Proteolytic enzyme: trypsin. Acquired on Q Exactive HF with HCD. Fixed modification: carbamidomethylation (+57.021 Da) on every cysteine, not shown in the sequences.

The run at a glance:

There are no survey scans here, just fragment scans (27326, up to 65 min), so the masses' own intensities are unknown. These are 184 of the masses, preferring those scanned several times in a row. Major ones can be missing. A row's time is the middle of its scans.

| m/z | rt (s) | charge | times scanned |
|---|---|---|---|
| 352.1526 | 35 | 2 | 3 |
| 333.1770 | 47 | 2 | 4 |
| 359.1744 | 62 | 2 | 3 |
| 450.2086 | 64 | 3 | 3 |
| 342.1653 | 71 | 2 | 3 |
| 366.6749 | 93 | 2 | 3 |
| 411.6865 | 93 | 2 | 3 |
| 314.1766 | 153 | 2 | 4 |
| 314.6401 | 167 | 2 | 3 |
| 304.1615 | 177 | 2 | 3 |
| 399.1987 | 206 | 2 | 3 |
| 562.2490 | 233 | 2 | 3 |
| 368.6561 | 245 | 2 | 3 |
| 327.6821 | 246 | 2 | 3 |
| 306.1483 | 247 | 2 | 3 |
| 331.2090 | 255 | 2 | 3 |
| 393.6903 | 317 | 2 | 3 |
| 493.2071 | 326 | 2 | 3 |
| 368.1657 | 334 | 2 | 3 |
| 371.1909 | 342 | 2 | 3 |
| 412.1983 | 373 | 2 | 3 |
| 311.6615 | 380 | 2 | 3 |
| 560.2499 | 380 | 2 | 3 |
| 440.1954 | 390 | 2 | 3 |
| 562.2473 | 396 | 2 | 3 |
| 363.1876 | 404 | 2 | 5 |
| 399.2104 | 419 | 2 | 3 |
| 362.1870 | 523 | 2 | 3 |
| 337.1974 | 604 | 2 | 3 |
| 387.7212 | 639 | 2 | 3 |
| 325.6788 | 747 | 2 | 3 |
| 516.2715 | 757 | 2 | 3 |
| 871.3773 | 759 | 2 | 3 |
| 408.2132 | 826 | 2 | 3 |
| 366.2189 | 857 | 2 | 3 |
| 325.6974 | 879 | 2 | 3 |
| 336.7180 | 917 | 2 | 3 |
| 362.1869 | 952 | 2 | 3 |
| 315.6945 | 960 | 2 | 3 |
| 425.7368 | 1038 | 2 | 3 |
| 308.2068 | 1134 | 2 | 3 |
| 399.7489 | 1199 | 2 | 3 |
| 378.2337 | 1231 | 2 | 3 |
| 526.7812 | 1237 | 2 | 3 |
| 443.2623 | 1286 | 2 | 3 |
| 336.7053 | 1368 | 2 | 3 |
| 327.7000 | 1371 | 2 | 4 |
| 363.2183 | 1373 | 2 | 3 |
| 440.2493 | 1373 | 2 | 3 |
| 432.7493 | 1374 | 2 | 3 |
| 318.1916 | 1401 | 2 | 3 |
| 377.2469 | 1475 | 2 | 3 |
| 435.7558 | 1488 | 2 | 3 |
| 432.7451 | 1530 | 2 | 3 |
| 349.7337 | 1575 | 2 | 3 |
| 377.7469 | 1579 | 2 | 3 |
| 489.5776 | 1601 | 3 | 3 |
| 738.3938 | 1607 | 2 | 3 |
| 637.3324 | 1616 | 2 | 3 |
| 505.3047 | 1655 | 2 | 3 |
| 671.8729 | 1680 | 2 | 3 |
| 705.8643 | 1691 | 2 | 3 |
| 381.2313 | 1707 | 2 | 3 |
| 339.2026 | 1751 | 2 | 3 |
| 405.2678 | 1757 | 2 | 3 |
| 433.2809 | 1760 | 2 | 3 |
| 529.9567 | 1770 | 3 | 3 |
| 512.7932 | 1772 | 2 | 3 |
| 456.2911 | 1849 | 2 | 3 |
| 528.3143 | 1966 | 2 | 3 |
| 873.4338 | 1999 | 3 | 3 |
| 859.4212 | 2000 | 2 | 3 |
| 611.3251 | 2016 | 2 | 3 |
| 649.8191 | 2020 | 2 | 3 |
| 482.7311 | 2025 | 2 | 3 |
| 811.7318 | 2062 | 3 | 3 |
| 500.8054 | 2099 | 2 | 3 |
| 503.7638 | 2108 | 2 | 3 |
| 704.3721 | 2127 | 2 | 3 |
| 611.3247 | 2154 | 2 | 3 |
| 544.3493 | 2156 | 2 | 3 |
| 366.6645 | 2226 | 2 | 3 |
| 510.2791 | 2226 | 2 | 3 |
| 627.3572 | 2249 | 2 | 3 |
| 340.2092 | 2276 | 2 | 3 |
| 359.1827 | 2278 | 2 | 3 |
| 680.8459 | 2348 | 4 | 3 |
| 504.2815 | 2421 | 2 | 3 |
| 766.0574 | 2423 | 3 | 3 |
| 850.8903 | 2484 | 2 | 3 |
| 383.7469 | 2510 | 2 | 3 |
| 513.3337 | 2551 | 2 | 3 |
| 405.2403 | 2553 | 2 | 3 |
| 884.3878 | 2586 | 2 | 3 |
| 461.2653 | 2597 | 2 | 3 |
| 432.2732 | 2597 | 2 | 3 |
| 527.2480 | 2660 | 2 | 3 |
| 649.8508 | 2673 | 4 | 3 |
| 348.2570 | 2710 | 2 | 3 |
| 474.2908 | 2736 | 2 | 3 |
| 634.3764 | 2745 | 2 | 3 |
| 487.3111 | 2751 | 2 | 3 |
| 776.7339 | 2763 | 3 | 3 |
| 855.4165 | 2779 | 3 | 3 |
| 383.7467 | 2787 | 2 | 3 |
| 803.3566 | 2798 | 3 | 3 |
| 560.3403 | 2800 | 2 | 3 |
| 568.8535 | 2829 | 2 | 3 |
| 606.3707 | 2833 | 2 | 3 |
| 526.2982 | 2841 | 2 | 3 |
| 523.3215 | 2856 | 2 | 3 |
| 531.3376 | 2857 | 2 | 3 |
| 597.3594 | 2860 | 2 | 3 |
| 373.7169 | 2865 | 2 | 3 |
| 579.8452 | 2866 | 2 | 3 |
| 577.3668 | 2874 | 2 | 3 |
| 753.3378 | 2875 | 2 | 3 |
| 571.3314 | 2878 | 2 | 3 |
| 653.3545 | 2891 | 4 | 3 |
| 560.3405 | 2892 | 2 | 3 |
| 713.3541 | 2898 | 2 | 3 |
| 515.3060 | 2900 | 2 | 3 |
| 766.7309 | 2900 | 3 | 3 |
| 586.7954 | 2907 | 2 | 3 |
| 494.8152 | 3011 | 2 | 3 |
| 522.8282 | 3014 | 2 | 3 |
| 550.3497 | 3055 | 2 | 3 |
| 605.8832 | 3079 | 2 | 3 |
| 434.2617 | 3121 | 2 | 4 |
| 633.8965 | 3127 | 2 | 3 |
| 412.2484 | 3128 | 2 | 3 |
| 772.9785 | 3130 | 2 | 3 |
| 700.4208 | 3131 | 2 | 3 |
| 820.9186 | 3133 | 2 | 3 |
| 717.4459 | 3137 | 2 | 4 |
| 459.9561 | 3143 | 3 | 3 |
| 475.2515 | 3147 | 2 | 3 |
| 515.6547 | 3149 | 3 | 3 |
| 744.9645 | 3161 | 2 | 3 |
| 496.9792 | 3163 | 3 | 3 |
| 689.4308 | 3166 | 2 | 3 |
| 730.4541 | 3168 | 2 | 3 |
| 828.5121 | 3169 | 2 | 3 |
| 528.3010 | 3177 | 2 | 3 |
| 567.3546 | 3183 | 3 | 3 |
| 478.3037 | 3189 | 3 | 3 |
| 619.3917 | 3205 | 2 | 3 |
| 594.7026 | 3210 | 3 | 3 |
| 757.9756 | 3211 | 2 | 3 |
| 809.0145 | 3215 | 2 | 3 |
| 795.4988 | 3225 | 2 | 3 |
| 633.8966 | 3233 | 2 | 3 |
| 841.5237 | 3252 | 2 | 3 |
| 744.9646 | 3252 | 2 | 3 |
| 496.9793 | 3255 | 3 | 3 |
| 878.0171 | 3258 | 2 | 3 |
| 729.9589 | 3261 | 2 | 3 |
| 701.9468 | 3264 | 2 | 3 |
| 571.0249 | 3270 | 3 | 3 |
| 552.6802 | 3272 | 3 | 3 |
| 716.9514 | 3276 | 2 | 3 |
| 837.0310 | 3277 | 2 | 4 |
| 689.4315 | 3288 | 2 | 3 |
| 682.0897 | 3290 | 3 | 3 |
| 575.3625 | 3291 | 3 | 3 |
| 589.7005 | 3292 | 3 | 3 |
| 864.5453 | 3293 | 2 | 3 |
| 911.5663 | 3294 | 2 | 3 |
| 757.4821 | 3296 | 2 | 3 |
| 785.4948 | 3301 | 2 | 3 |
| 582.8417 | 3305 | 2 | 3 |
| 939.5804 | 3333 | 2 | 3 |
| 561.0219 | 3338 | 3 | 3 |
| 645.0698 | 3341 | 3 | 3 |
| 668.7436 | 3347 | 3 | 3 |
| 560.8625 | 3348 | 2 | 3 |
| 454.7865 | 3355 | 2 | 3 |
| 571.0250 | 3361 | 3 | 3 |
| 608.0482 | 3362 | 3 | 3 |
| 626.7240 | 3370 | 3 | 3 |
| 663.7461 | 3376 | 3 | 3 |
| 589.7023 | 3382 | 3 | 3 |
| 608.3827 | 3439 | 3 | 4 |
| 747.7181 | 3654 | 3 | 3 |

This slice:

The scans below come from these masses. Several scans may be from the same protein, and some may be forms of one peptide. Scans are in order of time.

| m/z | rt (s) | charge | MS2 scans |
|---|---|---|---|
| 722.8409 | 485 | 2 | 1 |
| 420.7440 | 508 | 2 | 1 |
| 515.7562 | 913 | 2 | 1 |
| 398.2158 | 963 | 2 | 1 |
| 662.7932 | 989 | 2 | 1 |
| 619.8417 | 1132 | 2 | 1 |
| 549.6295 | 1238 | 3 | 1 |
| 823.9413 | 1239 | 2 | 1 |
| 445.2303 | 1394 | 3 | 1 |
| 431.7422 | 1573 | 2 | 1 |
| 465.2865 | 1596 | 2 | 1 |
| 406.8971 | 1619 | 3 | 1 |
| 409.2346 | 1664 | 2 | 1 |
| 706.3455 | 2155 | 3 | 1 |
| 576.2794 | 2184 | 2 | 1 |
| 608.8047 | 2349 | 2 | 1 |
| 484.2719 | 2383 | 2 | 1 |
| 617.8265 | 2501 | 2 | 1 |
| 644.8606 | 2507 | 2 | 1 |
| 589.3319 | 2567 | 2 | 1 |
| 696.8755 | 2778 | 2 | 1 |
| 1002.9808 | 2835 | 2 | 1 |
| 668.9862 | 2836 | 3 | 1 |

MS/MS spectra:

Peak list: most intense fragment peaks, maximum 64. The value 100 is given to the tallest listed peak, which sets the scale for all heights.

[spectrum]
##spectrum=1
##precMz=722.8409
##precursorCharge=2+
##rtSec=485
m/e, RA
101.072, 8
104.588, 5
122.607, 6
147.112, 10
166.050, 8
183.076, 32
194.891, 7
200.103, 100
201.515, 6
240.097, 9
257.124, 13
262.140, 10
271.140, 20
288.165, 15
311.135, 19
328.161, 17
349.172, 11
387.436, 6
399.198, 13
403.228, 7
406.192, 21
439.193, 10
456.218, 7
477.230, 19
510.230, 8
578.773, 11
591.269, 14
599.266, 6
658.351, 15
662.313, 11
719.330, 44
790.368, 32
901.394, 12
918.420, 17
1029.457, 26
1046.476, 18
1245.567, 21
Possible identities:
1. AQAQQQAGANAGSDK (99%)
Peak identities:
* 147.112 = y1
* 262.140 = y2
* 349.172 = y3
* 406.192 = y4
* 477.230 = y5
* 591.269 = y6
* 662.313 = y7
* 719.330 = y8
* 790.368 = y9
* 918.420 = y10
* 1046.476 = y11
* 1245.567 = y13
* 200.103 = b2
* 271.140 = b3
* 399.198 = b4
* 901.394 = y10-NH3
* 1029.457 = y11-NH3
* 578.773 = y12-H2O++
* 183.076 = b2-NH3
* 510.230 = b5-NH3
* 257.124 = int QQ
* 328.161 = int QAQ
* 456.218 = int QAQQ
* 101.072 = Imm-Q

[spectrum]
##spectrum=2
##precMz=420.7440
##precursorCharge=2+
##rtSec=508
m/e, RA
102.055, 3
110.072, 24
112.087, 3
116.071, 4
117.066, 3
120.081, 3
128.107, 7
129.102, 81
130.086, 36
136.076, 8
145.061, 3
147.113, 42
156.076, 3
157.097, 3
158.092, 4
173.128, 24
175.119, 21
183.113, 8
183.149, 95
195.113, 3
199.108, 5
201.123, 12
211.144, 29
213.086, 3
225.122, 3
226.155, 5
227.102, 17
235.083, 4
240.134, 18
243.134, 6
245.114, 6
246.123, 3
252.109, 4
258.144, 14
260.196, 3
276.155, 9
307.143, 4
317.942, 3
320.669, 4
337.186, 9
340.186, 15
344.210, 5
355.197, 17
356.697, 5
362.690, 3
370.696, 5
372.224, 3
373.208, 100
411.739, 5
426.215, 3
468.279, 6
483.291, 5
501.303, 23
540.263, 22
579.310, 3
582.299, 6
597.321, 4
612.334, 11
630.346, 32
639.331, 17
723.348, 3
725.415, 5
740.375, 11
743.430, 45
Possible identities:
1. PLEKPEK (99%)
Peak identities:
* 147.113 = y1
* 276.155 = y2
* 373.208 = y3
* 501.303 = y4
* 630.346 = y5
* 743.430 = y6
* 211.144 = b2
* 340.186 = b3
* 468.279 = b4
* 129.102 = y1-H2O
* 130.086 = y1-NH3
* 258.144 = y2-H2O
* 355.197 = y3-H2O
* 483.291 = y4-H2O
* 612.334 = y5-H2O
* 725.415 = y6-H2O
* 183.149 = a2
* 411.739 = prec-H2O++
* 199.108 = int PE-CO
* 225.122 = int LE-H2O
* 226.155 = int KP
* 227.102 = int PE
* 243.134 = int LE
* 102.055 = Imm-E

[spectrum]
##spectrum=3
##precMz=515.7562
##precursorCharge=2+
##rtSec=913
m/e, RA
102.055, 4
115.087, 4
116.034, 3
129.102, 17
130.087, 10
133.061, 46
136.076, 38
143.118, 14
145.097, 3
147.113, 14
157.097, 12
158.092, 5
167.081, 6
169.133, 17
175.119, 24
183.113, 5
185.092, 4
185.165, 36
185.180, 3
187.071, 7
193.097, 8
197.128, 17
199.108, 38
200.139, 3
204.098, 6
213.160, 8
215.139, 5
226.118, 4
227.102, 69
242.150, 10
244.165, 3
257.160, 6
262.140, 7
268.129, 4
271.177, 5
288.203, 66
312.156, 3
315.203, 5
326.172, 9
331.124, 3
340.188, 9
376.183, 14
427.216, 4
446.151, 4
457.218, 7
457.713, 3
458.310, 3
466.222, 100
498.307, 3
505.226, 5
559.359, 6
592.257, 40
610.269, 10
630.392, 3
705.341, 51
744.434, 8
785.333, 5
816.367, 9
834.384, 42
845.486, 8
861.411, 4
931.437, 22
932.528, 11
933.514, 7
Possible identities:
1. VPEISENDK (99%)
Peak identities:
* 147.113 = y1
* 262.140 = y2
* 376.183 = y3
* 505.226 = y4
* 592.257 = y5
* 705.341 = y6
* 834.384 = y7
* 931.437 = y8
* 466.222 = y8++
* 197.128 = b2
* 326.172 = b3
* 129.102 = y1-H2O
* 130.087 = y1-NH3
* 816.367 = y7-H2O
* 457.218 = y8-H2O++
* 457.713 = y8-NH3++
* 169.133 = a2
* 331.124 = int SEN
* 340.188 = int PEI
* 427.216 = int PEIS
* 446.151 = int SEND
* 102.055 = Imm-E

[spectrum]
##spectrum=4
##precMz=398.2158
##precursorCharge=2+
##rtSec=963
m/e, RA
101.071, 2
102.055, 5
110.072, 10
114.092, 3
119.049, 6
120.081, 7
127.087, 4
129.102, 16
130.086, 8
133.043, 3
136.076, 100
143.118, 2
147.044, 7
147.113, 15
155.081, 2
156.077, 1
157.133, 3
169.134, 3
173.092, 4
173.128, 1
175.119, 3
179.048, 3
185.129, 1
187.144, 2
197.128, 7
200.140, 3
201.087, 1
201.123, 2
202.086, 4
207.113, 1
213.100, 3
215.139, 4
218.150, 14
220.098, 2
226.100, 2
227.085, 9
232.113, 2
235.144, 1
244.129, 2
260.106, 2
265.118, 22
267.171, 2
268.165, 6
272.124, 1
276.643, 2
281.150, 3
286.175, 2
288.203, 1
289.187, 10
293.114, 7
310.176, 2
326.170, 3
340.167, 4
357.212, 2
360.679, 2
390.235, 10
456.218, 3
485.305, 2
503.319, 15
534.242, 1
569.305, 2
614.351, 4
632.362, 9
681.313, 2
Possible identities:
1. YELTAAK (99%)
Peak identities:
* 147.113 = y1
* 218.150 = y2
* 289.187 = y3
* 390.235 = y4
* 503.319 = y5
* 632.362 = y6
* 293.114 = b2
* 129.102 = y1-H2O
* 130.086 = y1-NH3
* 200.140 = y2-H2O
* 201.123 = y2-NH3
* 485.305 = y5-H2O
* 614.351 = y6-H2O
* 265.118 = a2
* 155.081 = int TA-H2O
* 173.092 = int TA
* 187.144 = int LT-CO
* 197.128 = int LT-H2O
* 215.139 = int LT
* 244.129 = int TAA
* 268.165 = int LTA-H2O
* 286.175 = int LTA
* 357.212 = int LTAA
* 102.055 = Imm-E
* 136.076 = Imm-Y

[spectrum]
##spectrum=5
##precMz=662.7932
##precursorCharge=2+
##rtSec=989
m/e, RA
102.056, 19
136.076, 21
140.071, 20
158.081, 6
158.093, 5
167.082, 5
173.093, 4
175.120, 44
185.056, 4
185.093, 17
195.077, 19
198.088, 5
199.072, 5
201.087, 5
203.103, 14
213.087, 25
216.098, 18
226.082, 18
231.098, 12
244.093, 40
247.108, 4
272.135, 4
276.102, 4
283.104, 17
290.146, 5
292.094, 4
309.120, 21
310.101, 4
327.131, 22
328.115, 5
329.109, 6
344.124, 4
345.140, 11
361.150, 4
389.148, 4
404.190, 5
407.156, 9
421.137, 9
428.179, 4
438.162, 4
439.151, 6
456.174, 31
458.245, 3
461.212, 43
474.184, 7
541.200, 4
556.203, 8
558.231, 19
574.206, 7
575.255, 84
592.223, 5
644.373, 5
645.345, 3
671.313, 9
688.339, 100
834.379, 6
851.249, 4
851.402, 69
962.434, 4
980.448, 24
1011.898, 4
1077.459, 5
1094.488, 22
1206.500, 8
Possible identities:
1. ETNEYLNGNDR (99%)
Peak identities:
* 175.120 = y1
* 290.146 = y2
* 404.190 = y3
* 461.212 = y4
* 575.255 = y5
* 688.339 = y6
* 851.402 = y7
* 980.448 = y8
* 1094.488 = y9
* 231.098 = b2
* 345.140 = b3
* 474.184 = b4
* 158.093 = y1-NH3
* 272.135 = y2-H2O
* 558.231 = y5-NH3
* 671.313 = y6-NH3
* 834.379 = y7-NH3
* 962.434 = y8-H2O
* 1077.459 = y9-NH3
* 213.087 = b2-H2O
* 327.131 = b3-H2O
* 328.115 = b3-NH3
* 456.174 = b4-H2O
* 102.056 = a1
* 203.103 = a2
* 198.088 = int TN-H2O
* 216.098 = int TN
* 226.082 = int NE-H2O
* 244.093 = int NE
* 389.148 = int NEY-H2O
* 407.156 = int NEY
* 136.076 = Imm-Y

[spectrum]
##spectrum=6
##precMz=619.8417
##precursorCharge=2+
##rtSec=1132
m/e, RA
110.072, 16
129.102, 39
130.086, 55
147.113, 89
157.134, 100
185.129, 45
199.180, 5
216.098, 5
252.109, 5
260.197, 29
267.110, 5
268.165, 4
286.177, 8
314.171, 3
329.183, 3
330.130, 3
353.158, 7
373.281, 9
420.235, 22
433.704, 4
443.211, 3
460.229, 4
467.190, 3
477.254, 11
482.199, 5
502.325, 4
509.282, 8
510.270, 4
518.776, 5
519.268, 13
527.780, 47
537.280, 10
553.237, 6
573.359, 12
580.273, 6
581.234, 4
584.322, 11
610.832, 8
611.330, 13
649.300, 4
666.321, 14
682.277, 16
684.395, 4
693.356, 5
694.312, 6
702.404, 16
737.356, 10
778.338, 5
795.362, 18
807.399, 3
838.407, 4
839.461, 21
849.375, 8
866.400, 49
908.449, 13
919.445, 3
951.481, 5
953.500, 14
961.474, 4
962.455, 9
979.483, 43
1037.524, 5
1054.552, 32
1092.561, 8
Possible identities:
1. AITNHEAELIK (99%)
Peak identities:
* 147.113 = y1
* 260.197 = y2
* 373.281 = y3
* 502.325 = y4
* 573.359 = y5
* 702.404 = y6
* 839.461 = y7
* 420.235 = y7++
* 953.500 = y8
* 477.254 = y8++
* 1054.552 = y9
* 527.780 = y9++
* 584.322 = y10++
* 185.129 = b2
* 286.177 = b3
* 537.280 = b5
* 666.321 = b6
* 737.356 = b7
* 866.400 = b8
* 433.704 = b8++
* 979.483 = b9
* 1092.561 = b10
* 129.102 = y1-H2O
* 130.086 = y1-NH3
* 684.395 = y6-H2O
* 1037.524 = y9-NH3
* 518.776 = y9-H2O++
* 268.165 = b3-H2O
* 519.268 = b5-H2O
* 649.300 = b6-NH3
* 849.375 = b8-NH3
* 961.474 = b9-H2O
* 962.455 = b9-NH3
* 157.134 = a2
* 509.282 = a5
* 838.407 = a8
* 610.832 = prec-H2O++
* 611.330 = prec-NH3++
* 216.098 = int TN
* 252.109 = int NH
* 267.110 = int HE
* 314.171 = int AEL
* 329.183 = int ITN
* 330.130 = int EAE
* 353.158 = int TNH
* 443.211 = int EAEL
* 467.190 = int HEAE
* 482.199 = int TNHE
* 110.072 = Imm-H

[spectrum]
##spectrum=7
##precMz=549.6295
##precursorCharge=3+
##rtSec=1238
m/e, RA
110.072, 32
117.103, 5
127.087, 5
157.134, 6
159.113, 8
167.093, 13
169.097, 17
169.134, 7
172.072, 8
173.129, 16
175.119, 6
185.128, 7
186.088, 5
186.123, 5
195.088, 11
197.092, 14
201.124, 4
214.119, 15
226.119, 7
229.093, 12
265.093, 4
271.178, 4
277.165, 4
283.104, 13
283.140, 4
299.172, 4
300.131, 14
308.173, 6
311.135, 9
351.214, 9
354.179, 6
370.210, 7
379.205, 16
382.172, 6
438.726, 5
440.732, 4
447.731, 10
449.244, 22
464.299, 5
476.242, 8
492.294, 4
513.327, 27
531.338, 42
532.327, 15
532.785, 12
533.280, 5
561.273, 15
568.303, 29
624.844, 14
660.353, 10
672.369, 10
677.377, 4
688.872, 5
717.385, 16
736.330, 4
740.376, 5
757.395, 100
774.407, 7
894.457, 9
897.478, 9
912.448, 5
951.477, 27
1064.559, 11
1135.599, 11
Possible identities:
1. VNGGAIALGHPVGASGNR (99%)
Peak identities:
* 175.119 = y1
* 561.273 = y6
* 757.395 = y8
* 379.205 = y8++
* 894.457 = y9
* 447.731 = y9++
* 951.477 = y10
* 476.242 = y10++
* 1064.559 = y11
* 532.785 = y11++
* 1135.599 = y12
* 568.303 = y12++
* 624.844 = y13++
* 688.872 = y15++
* 717.385 = y16++
* 774.407 = y17++
* 214.119 = b2
* 740.376 = y8-NH3
* 438.726 = y9-H2O++
* 197.092 = b2-NH3
* 311.135 = b4-NH3
* 382.172 = b5-NH3
* 186.123 = a2
* 157.134 = int AI-CO
* 167.093 = int GH-CO
* 172.072 = int NG
* 185.128 = int AI
* 186.088 = int GGA
* 195.088 = int GH
* 229.093 = int NGG
* 299.172 = int GGAI
* 300.131 = int NGGA
* 308.173 = int LGH
* 110.072 = Imm-H

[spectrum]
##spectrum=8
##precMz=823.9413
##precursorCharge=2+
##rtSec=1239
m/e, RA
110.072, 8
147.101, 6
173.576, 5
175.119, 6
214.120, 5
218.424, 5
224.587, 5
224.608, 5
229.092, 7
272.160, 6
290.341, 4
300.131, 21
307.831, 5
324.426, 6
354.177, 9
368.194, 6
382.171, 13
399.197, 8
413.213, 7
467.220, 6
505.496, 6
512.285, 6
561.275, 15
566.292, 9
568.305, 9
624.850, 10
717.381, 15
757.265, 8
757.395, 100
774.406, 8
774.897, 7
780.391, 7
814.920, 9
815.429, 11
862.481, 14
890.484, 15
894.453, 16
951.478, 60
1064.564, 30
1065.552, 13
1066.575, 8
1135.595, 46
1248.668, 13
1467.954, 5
The same neutral mass as scan 7, in a different charge state and at about the same time. The peaks in common include that scan's y9, y10, y11, y12, y12++, y13++, y16++ and y17++.
Possible identities:
1. VNGGAIALGHPVGASGNR (99%)
Peak identities:
* 175.119 = y1
* 561.275 = y6
* 757.395 = y8
* 894.453 = y9
* 951.478 = y10
* 1064.564 = y11
* 1135.595 = y12
* 568.305 = y12++
* 1248.668 = y13
* 624.850 = y13++
* 717.381 = y16++
* 774.406 = y17++
* 214.120 = b2
* 399.197 = b5
* 512.285 = b6
* 890.484 = b10
* 382.171 = b5-NH3
* 566.292 = b7-NH3
* 815.429 = prec-NH3++
* 229.092 = int NGG
* 300.131 = int NGGA
* 110.072 = Imm-H

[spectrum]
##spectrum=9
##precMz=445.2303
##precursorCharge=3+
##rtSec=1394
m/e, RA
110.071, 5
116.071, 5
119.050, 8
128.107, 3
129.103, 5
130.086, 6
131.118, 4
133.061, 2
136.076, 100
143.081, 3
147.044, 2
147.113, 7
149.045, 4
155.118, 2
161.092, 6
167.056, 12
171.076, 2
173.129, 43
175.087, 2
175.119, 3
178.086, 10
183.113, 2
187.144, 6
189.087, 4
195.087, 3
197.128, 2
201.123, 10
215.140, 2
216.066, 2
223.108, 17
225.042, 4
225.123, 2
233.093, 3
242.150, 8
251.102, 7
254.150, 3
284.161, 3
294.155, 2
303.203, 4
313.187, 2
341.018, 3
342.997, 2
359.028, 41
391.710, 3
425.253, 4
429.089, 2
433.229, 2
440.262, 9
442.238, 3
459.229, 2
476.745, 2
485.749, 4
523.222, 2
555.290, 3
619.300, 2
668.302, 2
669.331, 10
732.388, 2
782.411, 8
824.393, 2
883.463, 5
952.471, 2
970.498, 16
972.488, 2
Possible identities:
1. YSISTLNDHGVK (99%)
Peak identities:
* 147.113 = y1
* 303.203 = y3
* 440.262 = y4
* 555.290 = y5
* 669.331 = y6
* 782.411 = y7
* 391.710 = y7++
* 883.463 = y8
* 442.238 = y8++
* 970.498 = y9
* 485.749 = y9++
* 251.102 = b2
* 129.103 = y1-H2O
* 130.086 = y1-NH3
* 433.229 = y8-H2O++
* 476.745 = y9-H2O++
* 233.093 = b2-H2O
* 223.108 = a2
* 161.092 = int ST-CO
* 171.076 = int ST-H2O
* 173.129 = int SI-CO
* 183.113 = int SI-H2O
* 187.144 = int TL-CO
* 189.087 = int ST
* 195.087 = int HG
* 197.128 = int TL-H2O
* 201.123 = int SI
* 215.140 = int TL
* 294.155 = int HGV
* 110.071 = Imm-H
* 136.076 = Imm-Y

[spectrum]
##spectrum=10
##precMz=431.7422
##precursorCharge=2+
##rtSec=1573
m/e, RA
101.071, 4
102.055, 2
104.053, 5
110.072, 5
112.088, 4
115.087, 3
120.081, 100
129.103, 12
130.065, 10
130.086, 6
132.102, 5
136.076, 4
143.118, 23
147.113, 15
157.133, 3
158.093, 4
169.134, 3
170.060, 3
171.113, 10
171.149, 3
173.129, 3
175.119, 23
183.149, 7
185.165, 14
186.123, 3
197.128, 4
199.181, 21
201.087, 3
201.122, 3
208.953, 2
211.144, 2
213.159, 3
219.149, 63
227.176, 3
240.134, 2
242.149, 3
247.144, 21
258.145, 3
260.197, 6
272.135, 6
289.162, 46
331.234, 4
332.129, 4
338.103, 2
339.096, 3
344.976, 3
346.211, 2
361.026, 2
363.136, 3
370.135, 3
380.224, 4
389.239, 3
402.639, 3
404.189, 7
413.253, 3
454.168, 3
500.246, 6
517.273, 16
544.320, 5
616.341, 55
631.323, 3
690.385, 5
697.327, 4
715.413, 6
Possible identities:
1. FVVLDNR (99%)
Peak identities:
* 175.119 = y1
* 289.162 = y2
* 404.189 = y3
* 517.273 = y4
* 616.341 = y5
* 715.413 = y6
* 247.144 = b2
* 346.211 = b3
* 158.093 = y1-NH3
* 272.135 = y2-NH3
* 500.246 = y4-NH3
* 219.149 = a2
* 185.165 = int VL-CO
* 213.159 = int VL
* 112.088 = Imm-R-NH3
* 120.081 = Imm-F

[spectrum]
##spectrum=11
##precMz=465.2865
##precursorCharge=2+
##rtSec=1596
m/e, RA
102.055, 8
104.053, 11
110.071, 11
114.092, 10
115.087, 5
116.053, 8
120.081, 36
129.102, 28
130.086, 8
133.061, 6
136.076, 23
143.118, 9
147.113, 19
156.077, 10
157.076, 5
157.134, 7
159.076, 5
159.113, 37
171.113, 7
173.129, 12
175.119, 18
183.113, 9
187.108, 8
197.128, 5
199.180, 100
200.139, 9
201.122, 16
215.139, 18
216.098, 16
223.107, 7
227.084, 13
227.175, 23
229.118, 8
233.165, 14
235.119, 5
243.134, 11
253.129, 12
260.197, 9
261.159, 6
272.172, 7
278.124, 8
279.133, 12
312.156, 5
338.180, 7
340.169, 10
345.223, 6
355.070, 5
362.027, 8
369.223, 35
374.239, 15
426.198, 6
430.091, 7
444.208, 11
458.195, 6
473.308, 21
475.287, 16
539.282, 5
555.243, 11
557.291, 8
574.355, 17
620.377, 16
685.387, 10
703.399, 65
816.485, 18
Possible identities:
1. IIEVTNIK (99%)
Peak identities:
* 147.113 = y1
* 260.197 = y2
* 374.239 = y3
* 475.287 = y4
* 574.355 = y5
* 703.399 = y6
* 816.485 = y7
* 227.175 = b2
* 129.102 = y1-H2O
* 130.086 = y1-NH3
* 685.387 = y6-H2O
* 199.180 = a2
* 444.208 = int EVTN
* 102.055 = Imm-E

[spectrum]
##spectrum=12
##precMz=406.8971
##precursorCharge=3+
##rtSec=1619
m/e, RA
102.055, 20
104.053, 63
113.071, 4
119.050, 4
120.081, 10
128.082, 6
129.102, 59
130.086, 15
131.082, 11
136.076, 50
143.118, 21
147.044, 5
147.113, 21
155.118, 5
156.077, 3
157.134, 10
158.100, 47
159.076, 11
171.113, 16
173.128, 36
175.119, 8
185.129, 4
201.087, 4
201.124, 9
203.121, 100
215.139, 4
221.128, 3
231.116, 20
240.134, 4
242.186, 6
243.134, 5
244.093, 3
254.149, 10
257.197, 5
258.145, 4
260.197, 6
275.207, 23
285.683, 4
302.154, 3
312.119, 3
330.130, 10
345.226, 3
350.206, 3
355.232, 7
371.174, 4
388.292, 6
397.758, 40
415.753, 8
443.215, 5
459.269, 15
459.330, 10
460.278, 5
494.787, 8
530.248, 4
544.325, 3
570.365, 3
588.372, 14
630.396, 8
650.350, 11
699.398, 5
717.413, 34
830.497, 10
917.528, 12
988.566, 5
Possible identities:
1. MVASIEEAIKK (99%)
Peak identities:
* 147.113 = y1
* 275.207 = y2
* 388.292 = y3
* 459.330 = y4
* 588.372 = y5
* 717.413 = y6
* 830.497 = y7
* 415.753 = y7++
* 917.528 = y8
* 459.269 = y8++
* 988.566 = y9
* 494.787 = y9++
* 544.325 = y10++
* 231.116 = b2
* 302.154 = b3
* 129.102 = y1-H2O
* 130.086 = y1-NH3
* 257.197 = y2-H2O
* 570.365 = y5-H2O
* 285.683 = y5-H2O++
* 699.398 = y6-H2O
* 350.206 = y6-H2O++
* 371.174 = b4-H2O
* 203.121 = a2
* 131.082 = int AS-CO
* 143.118 = int VA-CO
* 157.134 = int AI-CO
* 159.076 = int AS
* 171.113 = int VA
* 173.128 = int SI-CO
* 185.129 = int AI
* 201.087 = int EA
* 201.124 = int SI
* 215.139 = int IE-CO
* 240.134 = int VAS-H2O
* 242.186 = int IK
* 243.134 = int IE
* 258.145 = int VAS
* 312.119 = int EEA-H2O
* 330.130 = int EEA
* 443.215 = int IEEA
* 102.055 = Imm-E
* 104.053 = Imm-M

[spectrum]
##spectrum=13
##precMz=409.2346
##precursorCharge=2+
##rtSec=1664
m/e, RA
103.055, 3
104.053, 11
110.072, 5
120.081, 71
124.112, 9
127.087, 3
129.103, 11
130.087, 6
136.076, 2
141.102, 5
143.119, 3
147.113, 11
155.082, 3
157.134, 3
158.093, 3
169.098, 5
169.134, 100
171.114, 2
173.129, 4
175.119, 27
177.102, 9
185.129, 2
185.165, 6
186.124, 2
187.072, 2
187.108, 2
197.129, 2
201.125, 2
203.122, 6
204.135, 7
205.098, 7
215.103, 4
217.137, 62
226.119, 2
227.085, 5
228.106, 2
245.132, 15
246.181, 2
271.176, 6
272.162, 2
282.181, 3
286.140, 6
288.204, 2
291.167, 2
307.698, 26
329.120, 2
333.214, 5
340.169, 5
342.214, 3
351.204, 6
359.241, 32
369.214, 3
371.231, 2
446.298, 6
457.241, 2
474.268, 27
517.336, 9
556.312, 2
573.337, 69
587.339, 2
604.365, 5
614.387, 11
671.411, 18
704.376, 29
Possible identities:
1. LMVDAIR (99%)
Peak identities:
* 175.119 = y1
* 288.204 = y2
* 359.241 = y3
* 474.268 = y4
* 573.337 = y5
* 704.376 = y6
* 245.132 = b2
* 158.093 = y1-NH3
* 271.176 = y2-NH3
* 342.214 = y3-NH3
* 457.241 = y4-NH3
* 556.312 = y5-NH3
* 217.137 = a2
* 157.134 = int AI-CO
* 185.129 = int AI
* 187.072 = int DA
* 187.108 = int VD-CO
* 215.103 = int VD
* 286.140 = int VDA
* 104.053 = Imm-M

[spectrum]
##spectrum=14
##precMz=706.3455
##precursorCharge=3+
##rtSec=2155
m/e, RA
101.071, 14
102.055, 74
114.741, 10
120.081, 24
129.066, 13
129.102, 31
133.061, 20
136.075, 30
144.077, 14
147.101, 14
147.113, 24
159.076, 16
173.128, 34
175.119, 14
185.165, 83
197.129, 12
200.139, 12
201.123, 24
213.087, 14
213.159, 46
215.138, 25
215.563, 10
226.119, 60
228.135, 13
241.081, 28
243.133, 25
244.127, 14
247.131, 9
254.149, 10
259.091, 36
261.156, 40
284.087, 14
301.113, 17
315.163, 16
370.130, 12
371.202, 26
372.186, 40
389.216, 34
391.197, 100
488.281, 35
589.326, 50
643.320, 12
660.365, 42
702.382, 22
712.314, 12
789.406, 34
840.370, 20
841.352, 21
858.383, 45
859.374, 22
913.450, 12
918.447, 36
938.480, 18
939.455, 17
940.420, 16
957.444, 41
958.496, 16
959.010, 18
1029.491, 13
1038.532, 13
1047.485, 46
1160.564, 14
Possible identities:
1. LVTDNGEEVIEEEATVQNK (99%)
Peak identities:
* 147.113 = y1
* 261.156 = y2
* 389.216 = y3
* 488.281 = y4
* 589.326 = y5
* 660.365 = y6
* 789.406 = y7
* 918.447 = y8
* 1047.485 = y9
* 1160.564 = y10
* 213.159 = b2
* 858.383 = b8
* 957.444 = b9
* 129.102 = y1-H2O
* 244.127 = y2-NH3
* 371.202 = y3-H2O
* 372.186 = y3-NH3
* 1029.491 = y9-H2O
* 712.314 = b7-NH3
* 840.370 = b8-H2O
* 841.352 = b8-NH3
* 939.455 = b9-H2O
* 940.420 = b9-NH3
* 185.165 = a2
* 173.128 = int VT-CO
* 200.139 = int VQ-CO
* 201.123 = int VT
* 215.138 = int IE-CO
* 228.135 = int VQ
* 241.081 = int EE-H2O
* 243.133 = int IE
* 259.091 = int EE
* 301.113 = int NGE
* 101.071 = Imm-Q
* 102.055 = Imm-E

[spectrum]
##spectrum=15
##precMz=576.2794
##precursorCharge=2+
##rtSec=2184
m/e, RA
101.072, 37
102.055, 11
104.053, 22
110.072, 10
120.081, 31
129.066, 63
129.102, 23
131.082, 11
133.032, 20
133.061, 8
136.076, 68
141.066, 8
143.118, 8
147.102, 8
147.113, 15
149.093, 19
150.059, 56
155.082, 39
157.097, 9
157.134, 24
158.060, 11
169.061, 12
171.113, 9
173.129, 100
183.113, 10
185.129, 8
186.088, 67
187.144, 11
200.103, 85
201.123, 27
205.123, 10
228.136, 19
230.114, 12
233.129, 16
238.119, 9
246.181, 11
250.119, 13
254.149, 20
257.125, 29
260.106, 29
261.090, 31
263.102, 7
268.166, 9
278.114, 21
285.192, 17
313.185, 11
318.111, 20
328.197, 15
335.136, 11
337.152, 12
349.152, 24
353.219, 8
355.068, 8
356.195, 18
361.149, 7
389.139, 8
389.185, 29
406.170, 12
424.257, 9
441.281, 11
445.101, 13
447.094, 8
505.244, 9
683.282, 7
Possible identities:
1. GAAIGVANYGQM (99%)
Peak identities:
* 150.059 = y1
* 278.114 = y2
* 335.136 = y3
* 683.282 = y6
* 129.066 = b2
* 200.103 = b3
* 313.185 = b4
* 260.106 = y2-H2O
* 261.090 = y2-NH3
* 318.111 = y3-NH3
* 101.072 = a2
* 285.192 = a4
* 228.136 = int GVA
* 349.152 = int ANY
* 406.170 = int ANYG
* 104.053 = Imm-M
* 136.076 = Imm-Y

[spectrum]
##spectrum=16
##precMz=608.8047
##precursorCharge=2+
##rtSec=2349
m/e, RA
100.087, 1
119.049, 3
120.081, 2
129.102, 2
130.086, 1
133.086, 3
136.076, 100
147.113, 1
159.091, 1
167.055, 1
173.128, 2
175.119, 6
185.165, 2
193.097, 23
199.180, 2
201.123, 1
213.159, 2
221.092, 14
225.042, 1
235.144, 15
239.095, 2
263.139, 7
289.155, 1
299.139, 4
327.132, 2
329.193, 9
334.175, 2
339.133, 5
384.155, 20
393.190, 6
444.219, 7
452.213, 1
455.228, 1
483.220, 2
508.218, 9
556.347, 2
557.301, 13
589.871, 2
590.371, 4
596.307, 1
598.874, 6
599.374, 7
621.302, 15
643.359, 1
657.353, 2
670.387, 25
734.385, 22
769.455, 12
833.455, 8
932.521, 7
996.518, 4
Possible identities:
1. GYYVLLDAM(+15.99)R (99%)
Peak identities:
* 175.119 = y1
* 393.190 = y3
* 508.218 = y4
* 621.302 = y5
* 734.385 = y6
* 833.455 = y7
* 996.518 = y8
* 221.092 = b2
* 384.155 = b3
* 483.220 = b4
* 596.307 = b5
* 329.193 = y3-CH4SO
* 444.219 = y4-CH4SO
* 557.301 = y5-CH4SO
* 670.387 = y6-CH4SO
* 769.455 = y7-CH4SO
* 932.521 = y8-CH4SO
* 193.097 = a2
* 455.228 = a4
* 185.165 = int VL-CO
* 213.159 = int VL
* 235.144 = int YV-CO
* 263.139 = int YV
* 299.139 = int YY-CO
* 327.132 = int YY
* 136.076 = Imm-Y

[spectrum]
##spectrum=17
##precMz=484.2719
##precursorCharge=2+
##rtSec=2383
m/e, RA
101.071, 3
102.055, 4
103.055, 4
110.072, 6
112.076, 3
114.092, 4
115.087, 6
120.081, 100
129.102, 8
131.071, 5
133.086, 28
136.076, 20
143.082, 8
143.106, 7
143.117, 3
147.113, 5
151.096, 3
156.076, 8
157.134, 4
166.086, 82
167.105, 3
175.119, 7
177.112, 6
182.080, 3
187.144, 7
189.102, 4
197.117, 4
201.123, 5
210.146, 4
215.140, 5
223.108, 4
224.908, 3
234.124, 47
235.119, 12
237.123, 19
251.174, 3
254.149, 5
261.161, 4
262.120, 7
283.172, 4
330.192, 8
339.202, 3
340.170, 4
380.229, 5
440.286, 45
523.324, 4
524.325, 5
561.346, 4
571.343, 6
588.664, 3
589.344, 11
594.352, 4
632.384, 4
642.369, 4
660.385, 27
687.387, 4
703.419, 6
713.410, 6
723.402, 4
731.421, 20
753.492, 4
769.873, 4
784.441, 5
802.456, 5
Possible identities:
1. HPIAGLAAAF (99%)
Peak identities:
* 166.086 = y1
* 237.123 = y2
* 235.119 = b2
* 589.344 = b6
* 660.385 = b7
* 731.421 = b8
* 802.456 = b9
* 330.192 = b3-H2O
* 642.369 = b7-H2O
* 713.410 = b8-H2O
* 784.441 = b9-H2O
* 561.346 = a6
* 632.384 = a7
* 115.087 = int AA-CO
* 143.082 = int AA
* 339.202 = int PIAG
* 523.324 = int PIAGLA
* 110.072 = Imm-H
* 120.081 = Imm-F

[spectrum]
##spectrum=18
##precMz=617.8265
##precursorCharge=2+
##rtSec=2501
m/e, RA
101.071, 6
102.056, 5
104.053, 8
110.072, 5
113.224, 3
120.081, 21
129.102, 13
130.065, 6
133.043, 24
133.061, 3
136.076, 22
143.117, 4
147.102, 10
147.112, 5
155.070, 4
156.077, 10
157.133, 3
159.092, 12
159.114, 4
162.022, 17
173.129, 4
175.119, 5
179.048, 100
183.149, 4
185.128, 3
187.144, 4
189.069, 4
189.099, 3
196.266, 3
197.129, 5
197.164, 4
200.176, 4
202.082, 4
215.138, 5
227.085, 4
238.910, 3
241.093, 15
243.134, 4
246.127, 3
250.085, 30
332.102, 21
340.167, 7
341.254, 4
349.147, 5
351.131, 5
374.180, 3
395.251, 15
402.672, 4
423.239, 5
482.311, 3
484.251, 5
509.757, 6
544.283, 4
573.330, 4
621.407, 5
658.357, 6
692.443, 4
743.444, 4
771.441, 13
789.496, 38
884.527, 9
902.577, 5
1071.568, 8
Possible identities:
1. KVIGMELITAC (90%)
Peak identities:
* 179.048 = y1
* 250.085 = y2
* 351.131 = y3
* 341.254 = b3
* 658.357 = b6
* 771.441 = b7
* 884.527 = b8
* 200.176 = a2
* 743.444 = a7
* 102.056 = Imm-E
* 104.053 = Imm-M
* 133.043 = Imm-C(cam)

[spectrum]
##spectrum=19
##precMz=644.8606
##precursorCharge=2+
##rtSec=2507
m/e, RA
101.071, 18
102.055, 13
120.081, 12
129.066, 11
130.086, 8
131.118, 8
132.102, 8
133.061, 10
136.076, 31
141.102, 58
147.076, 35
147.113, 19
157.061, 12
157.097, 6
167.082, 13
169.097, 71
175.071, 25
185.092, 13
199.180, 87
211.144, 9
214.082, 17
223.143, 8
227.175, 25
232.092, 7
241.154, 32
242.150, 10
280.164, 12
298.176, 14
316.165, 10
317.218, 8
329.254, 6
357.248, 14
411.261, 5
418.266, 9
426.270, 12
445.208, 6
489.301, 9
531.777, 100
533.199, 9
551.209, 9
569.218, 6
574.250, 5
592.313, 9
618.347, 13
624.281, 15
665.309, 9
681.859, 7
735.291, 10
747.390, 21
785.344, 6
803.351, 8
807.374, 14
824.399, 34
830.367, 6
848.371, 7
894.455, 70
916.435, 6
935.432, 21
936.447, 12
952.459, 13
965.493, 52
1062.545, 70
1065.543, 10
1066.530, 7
Possible identities:
1. IIPAFEEATGIK (99%)
Peak identities:
* 147.113 = y1
* 317.218 = y3
* 418.266 = y4
* 489.301 = y5
* 618.347 = y6
* 747.390 = y7
* 894.455 = y8
* 965.493 = y9
* 1062.545 = y10
* 531.777 = y10++
* 227.175 = b2
* 130.086 = y1-NH3
* 199.180 = a2
* 141.102 = int PA-CO
* 169.097 = int PA
* 211.144 = int IP
* 316.165 = int PAF
* 445.208 = int PAFE
* 574.250 = int PAFEE
* 102.055 = Imm-E
* 120.081 = Imm-F

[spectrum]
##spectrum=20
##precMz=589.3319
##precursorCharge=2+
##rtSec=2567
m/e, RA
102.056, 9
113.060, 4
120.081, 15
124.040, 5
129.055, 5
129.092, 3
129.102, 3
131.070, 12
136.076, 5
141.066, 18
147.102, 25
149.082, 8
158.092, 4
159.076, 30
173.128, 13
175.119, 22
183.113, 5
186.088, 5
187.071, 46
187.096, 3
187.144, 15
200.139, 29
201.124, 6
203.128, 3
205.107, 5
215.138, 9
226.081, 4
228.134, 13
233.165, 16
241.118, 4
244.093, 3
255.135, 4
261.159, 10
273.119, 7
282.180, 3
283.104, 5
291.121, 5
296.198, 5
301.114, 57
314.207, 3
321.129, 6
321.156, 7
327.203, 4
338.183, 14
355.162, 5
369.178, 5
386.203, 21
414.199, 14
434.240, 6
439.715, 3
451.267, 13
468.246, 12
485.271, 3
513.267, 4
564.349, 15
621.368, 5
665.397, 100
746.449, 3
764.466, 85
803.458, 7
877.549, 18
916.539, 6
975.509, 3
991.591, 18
Possible identities:
1. GENLVTIIYR (99%)
Peak identities:
* 175.119 = y1
* 338.183 = y2
* 451.267 = y3
* 564.349 = y4
* 665.397 = y5
* 764.466 = y6
* 877.549 = y7
* 991.591 = y8
* 187.071 = b2
* 301.114 = b3
* 414.199 = b4
* 513.267 = b5
* 158.092 = y1-NH3
* 321.156 = y2-NH3
* 434.240 = y3-NH3
* 746.449 = y6-H2O
* 283.104 = b3-H2O
* 159.076 = a2
* 273.119 = a3
* 386.203 = a4
* 485.271 = a5
* 173.128 = int VT-CO
* 183.113 = int VT-H2O
* 187.144 = int TI-CO
* 200.139 = int NL-CO
* 201.124 = int VT
* 215.138 = int TI
* 226.081 = int EN-H2O
* 228.134 = int NL
* 244.093 = int EN
* 296.198 = int LVT-H2O
* 314.207 = int LVT
* 327.203 = int NLV
* 102.056 = Imm-E
* 136.076 = Imm-Y

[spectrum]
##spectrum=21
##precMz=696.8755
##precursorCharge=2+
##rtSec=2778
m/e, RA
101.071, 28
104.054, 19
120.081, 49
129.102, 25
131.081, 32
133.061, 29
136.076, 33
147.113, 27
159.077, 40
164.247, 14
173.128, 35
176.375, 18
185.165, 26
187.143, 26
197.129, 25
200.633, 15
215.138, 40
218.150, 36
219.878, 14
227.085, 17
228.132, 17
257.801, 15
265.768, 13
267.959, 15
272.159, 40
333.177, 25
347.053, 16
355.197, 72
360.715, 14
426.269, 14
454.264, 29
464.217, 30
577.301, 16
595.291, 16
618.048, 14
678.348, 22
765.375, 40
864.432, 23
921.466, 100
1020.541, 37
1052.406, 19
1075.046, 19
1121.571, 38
Possible identities:
1. SALTVGVSTIMDAK (99%)
Peak identities:
* 147.113 = y1
* 218.150 = y2
* 333.177 = y3
* 464.217 = y4
* 577.301 = y5
* 678.348 = y6
* 765.375 = y7
* 921.466 = y9
* 1020.541 = y10
* 159.077 = b2
* 272.159 = b3
* 129.102 = y1-H2O
* 355.197 = b4-H2O
* 454.264 = b5-H2O
* 131.081 = a2
* 187.143 = int LT-CO
* 197.129 = int LT-H2O
* 215.138 = int LT
* 104.054 = Imm-M

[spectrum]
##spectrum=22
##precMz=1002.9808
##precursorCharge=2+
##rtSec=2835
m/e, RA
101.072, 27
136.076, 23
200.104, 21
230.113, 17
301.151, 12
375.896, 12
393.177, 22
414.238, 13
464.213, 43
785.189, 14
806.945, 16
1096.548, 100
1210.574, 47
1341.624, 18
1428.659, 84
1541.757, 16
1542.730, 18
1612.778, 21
Possible identities:
1. YTQAISMNPGFAESYLGR (90%)
Peak identities:
* 1096.548 = y10
* 1341.624 = y12
* 1428.659 = y13
* 1541.757 = y14
* 1612.778 = y15
* 393.177 = b3
* 464.213 = b4
* 1210.574 = b11
* 200.104 = int QA
* 230.113 = int TQ
* 301.151 = int TQA
* 414.238 = int TQAI
* 101.072 = Imm-Q
* 136.076 = Imm-Y

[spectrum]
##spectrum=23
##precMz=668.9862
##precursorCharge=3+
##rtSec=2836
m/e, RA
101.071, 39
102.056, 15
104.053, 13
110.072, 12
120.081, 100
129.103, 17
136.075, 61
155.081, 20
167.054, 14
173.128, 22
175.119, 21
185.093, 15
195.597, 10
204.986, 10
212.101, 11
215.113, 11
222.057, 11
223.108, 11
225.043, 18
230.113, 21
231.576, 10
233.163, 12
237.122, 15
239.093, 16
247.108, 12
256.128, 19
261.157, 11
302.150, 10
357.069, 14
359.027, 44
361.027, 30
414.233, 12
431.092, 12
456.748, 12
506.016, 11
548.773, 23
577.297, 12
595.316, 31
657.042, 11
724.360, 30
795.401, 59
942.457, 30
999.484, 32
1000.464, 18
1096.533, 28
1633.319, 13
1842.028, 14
Possible identities:
1. YTQAISMNPGFAESYLGR (90%)
Peak identities:
* 175.119 = y1
* 595.316 = y5
* 724.360 = y6
* 795.401 = y7
* 942.457 = y8
* 999.484 = y9
* 1096.533 = y10
* 548.773 = y10++
* 577.297 = b5
* 215.113 = y2-NH3
* 247.108 = b2-H2O
* 237.122 = a2
* 155.081 = int PG
* 212.101 = int NP
* 230.113 = int TQ
* 302.150 = int PGF
* 414.233 = int TQAI
* 101.071 = Imm-Q
* 102.056 = Imm-E
* 104.053 = Imm-M
* 120.081 = Imm-F
* 136.075 = Imm-Y

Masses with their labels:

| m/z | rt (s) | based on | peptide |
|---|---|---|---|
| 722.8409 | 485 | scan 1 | AQAQQQAGANAGSDK |
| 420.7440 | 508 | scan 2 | PLEKPEK |
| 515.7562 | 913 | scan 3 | VPEISENDK |
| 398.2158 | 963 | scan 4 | YELTAAK |
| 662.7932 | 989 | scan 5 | ETNEYLNGNDR |
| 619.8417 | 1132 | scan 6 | AITNHEAELIK |
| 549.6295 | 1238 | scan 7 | VNGGAIALGHPVGASGNR |
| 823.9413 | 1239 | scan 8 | VNGGAIALGHPVGASGNR |
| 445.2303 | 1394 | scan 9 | YSISTLNDHGVK |
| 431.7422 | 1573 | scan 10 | FVVLDNR |
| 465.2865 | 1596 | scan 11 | IIEVTNIK |
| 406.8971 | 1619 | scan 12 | MVASIEEAIKK |
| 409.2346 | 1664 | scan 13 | LMVDAIR |
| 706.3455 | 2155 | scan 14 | LVTDNGEEVIEEEATVQNK |
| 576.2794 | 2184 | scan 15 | GAAIGVANYGQM |
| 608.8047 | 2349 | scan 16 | GYYVLLDAM(+15.99)R |
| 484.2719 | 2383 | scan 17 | HPIAGLAAAF |
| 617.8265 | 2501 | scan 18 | KVIGMELITAC |
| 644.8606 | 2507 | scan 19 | IIPAFEEATGIK |
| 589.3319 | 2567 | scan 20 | GENLVTIIYR |
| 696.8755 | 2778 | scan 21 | SALTVGVSTIMDAK |
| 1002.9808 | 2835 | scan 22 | YTQAISMNPGFAESYLGR |
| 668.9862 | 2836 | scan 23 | YTQAISMNPGFAESYLGR |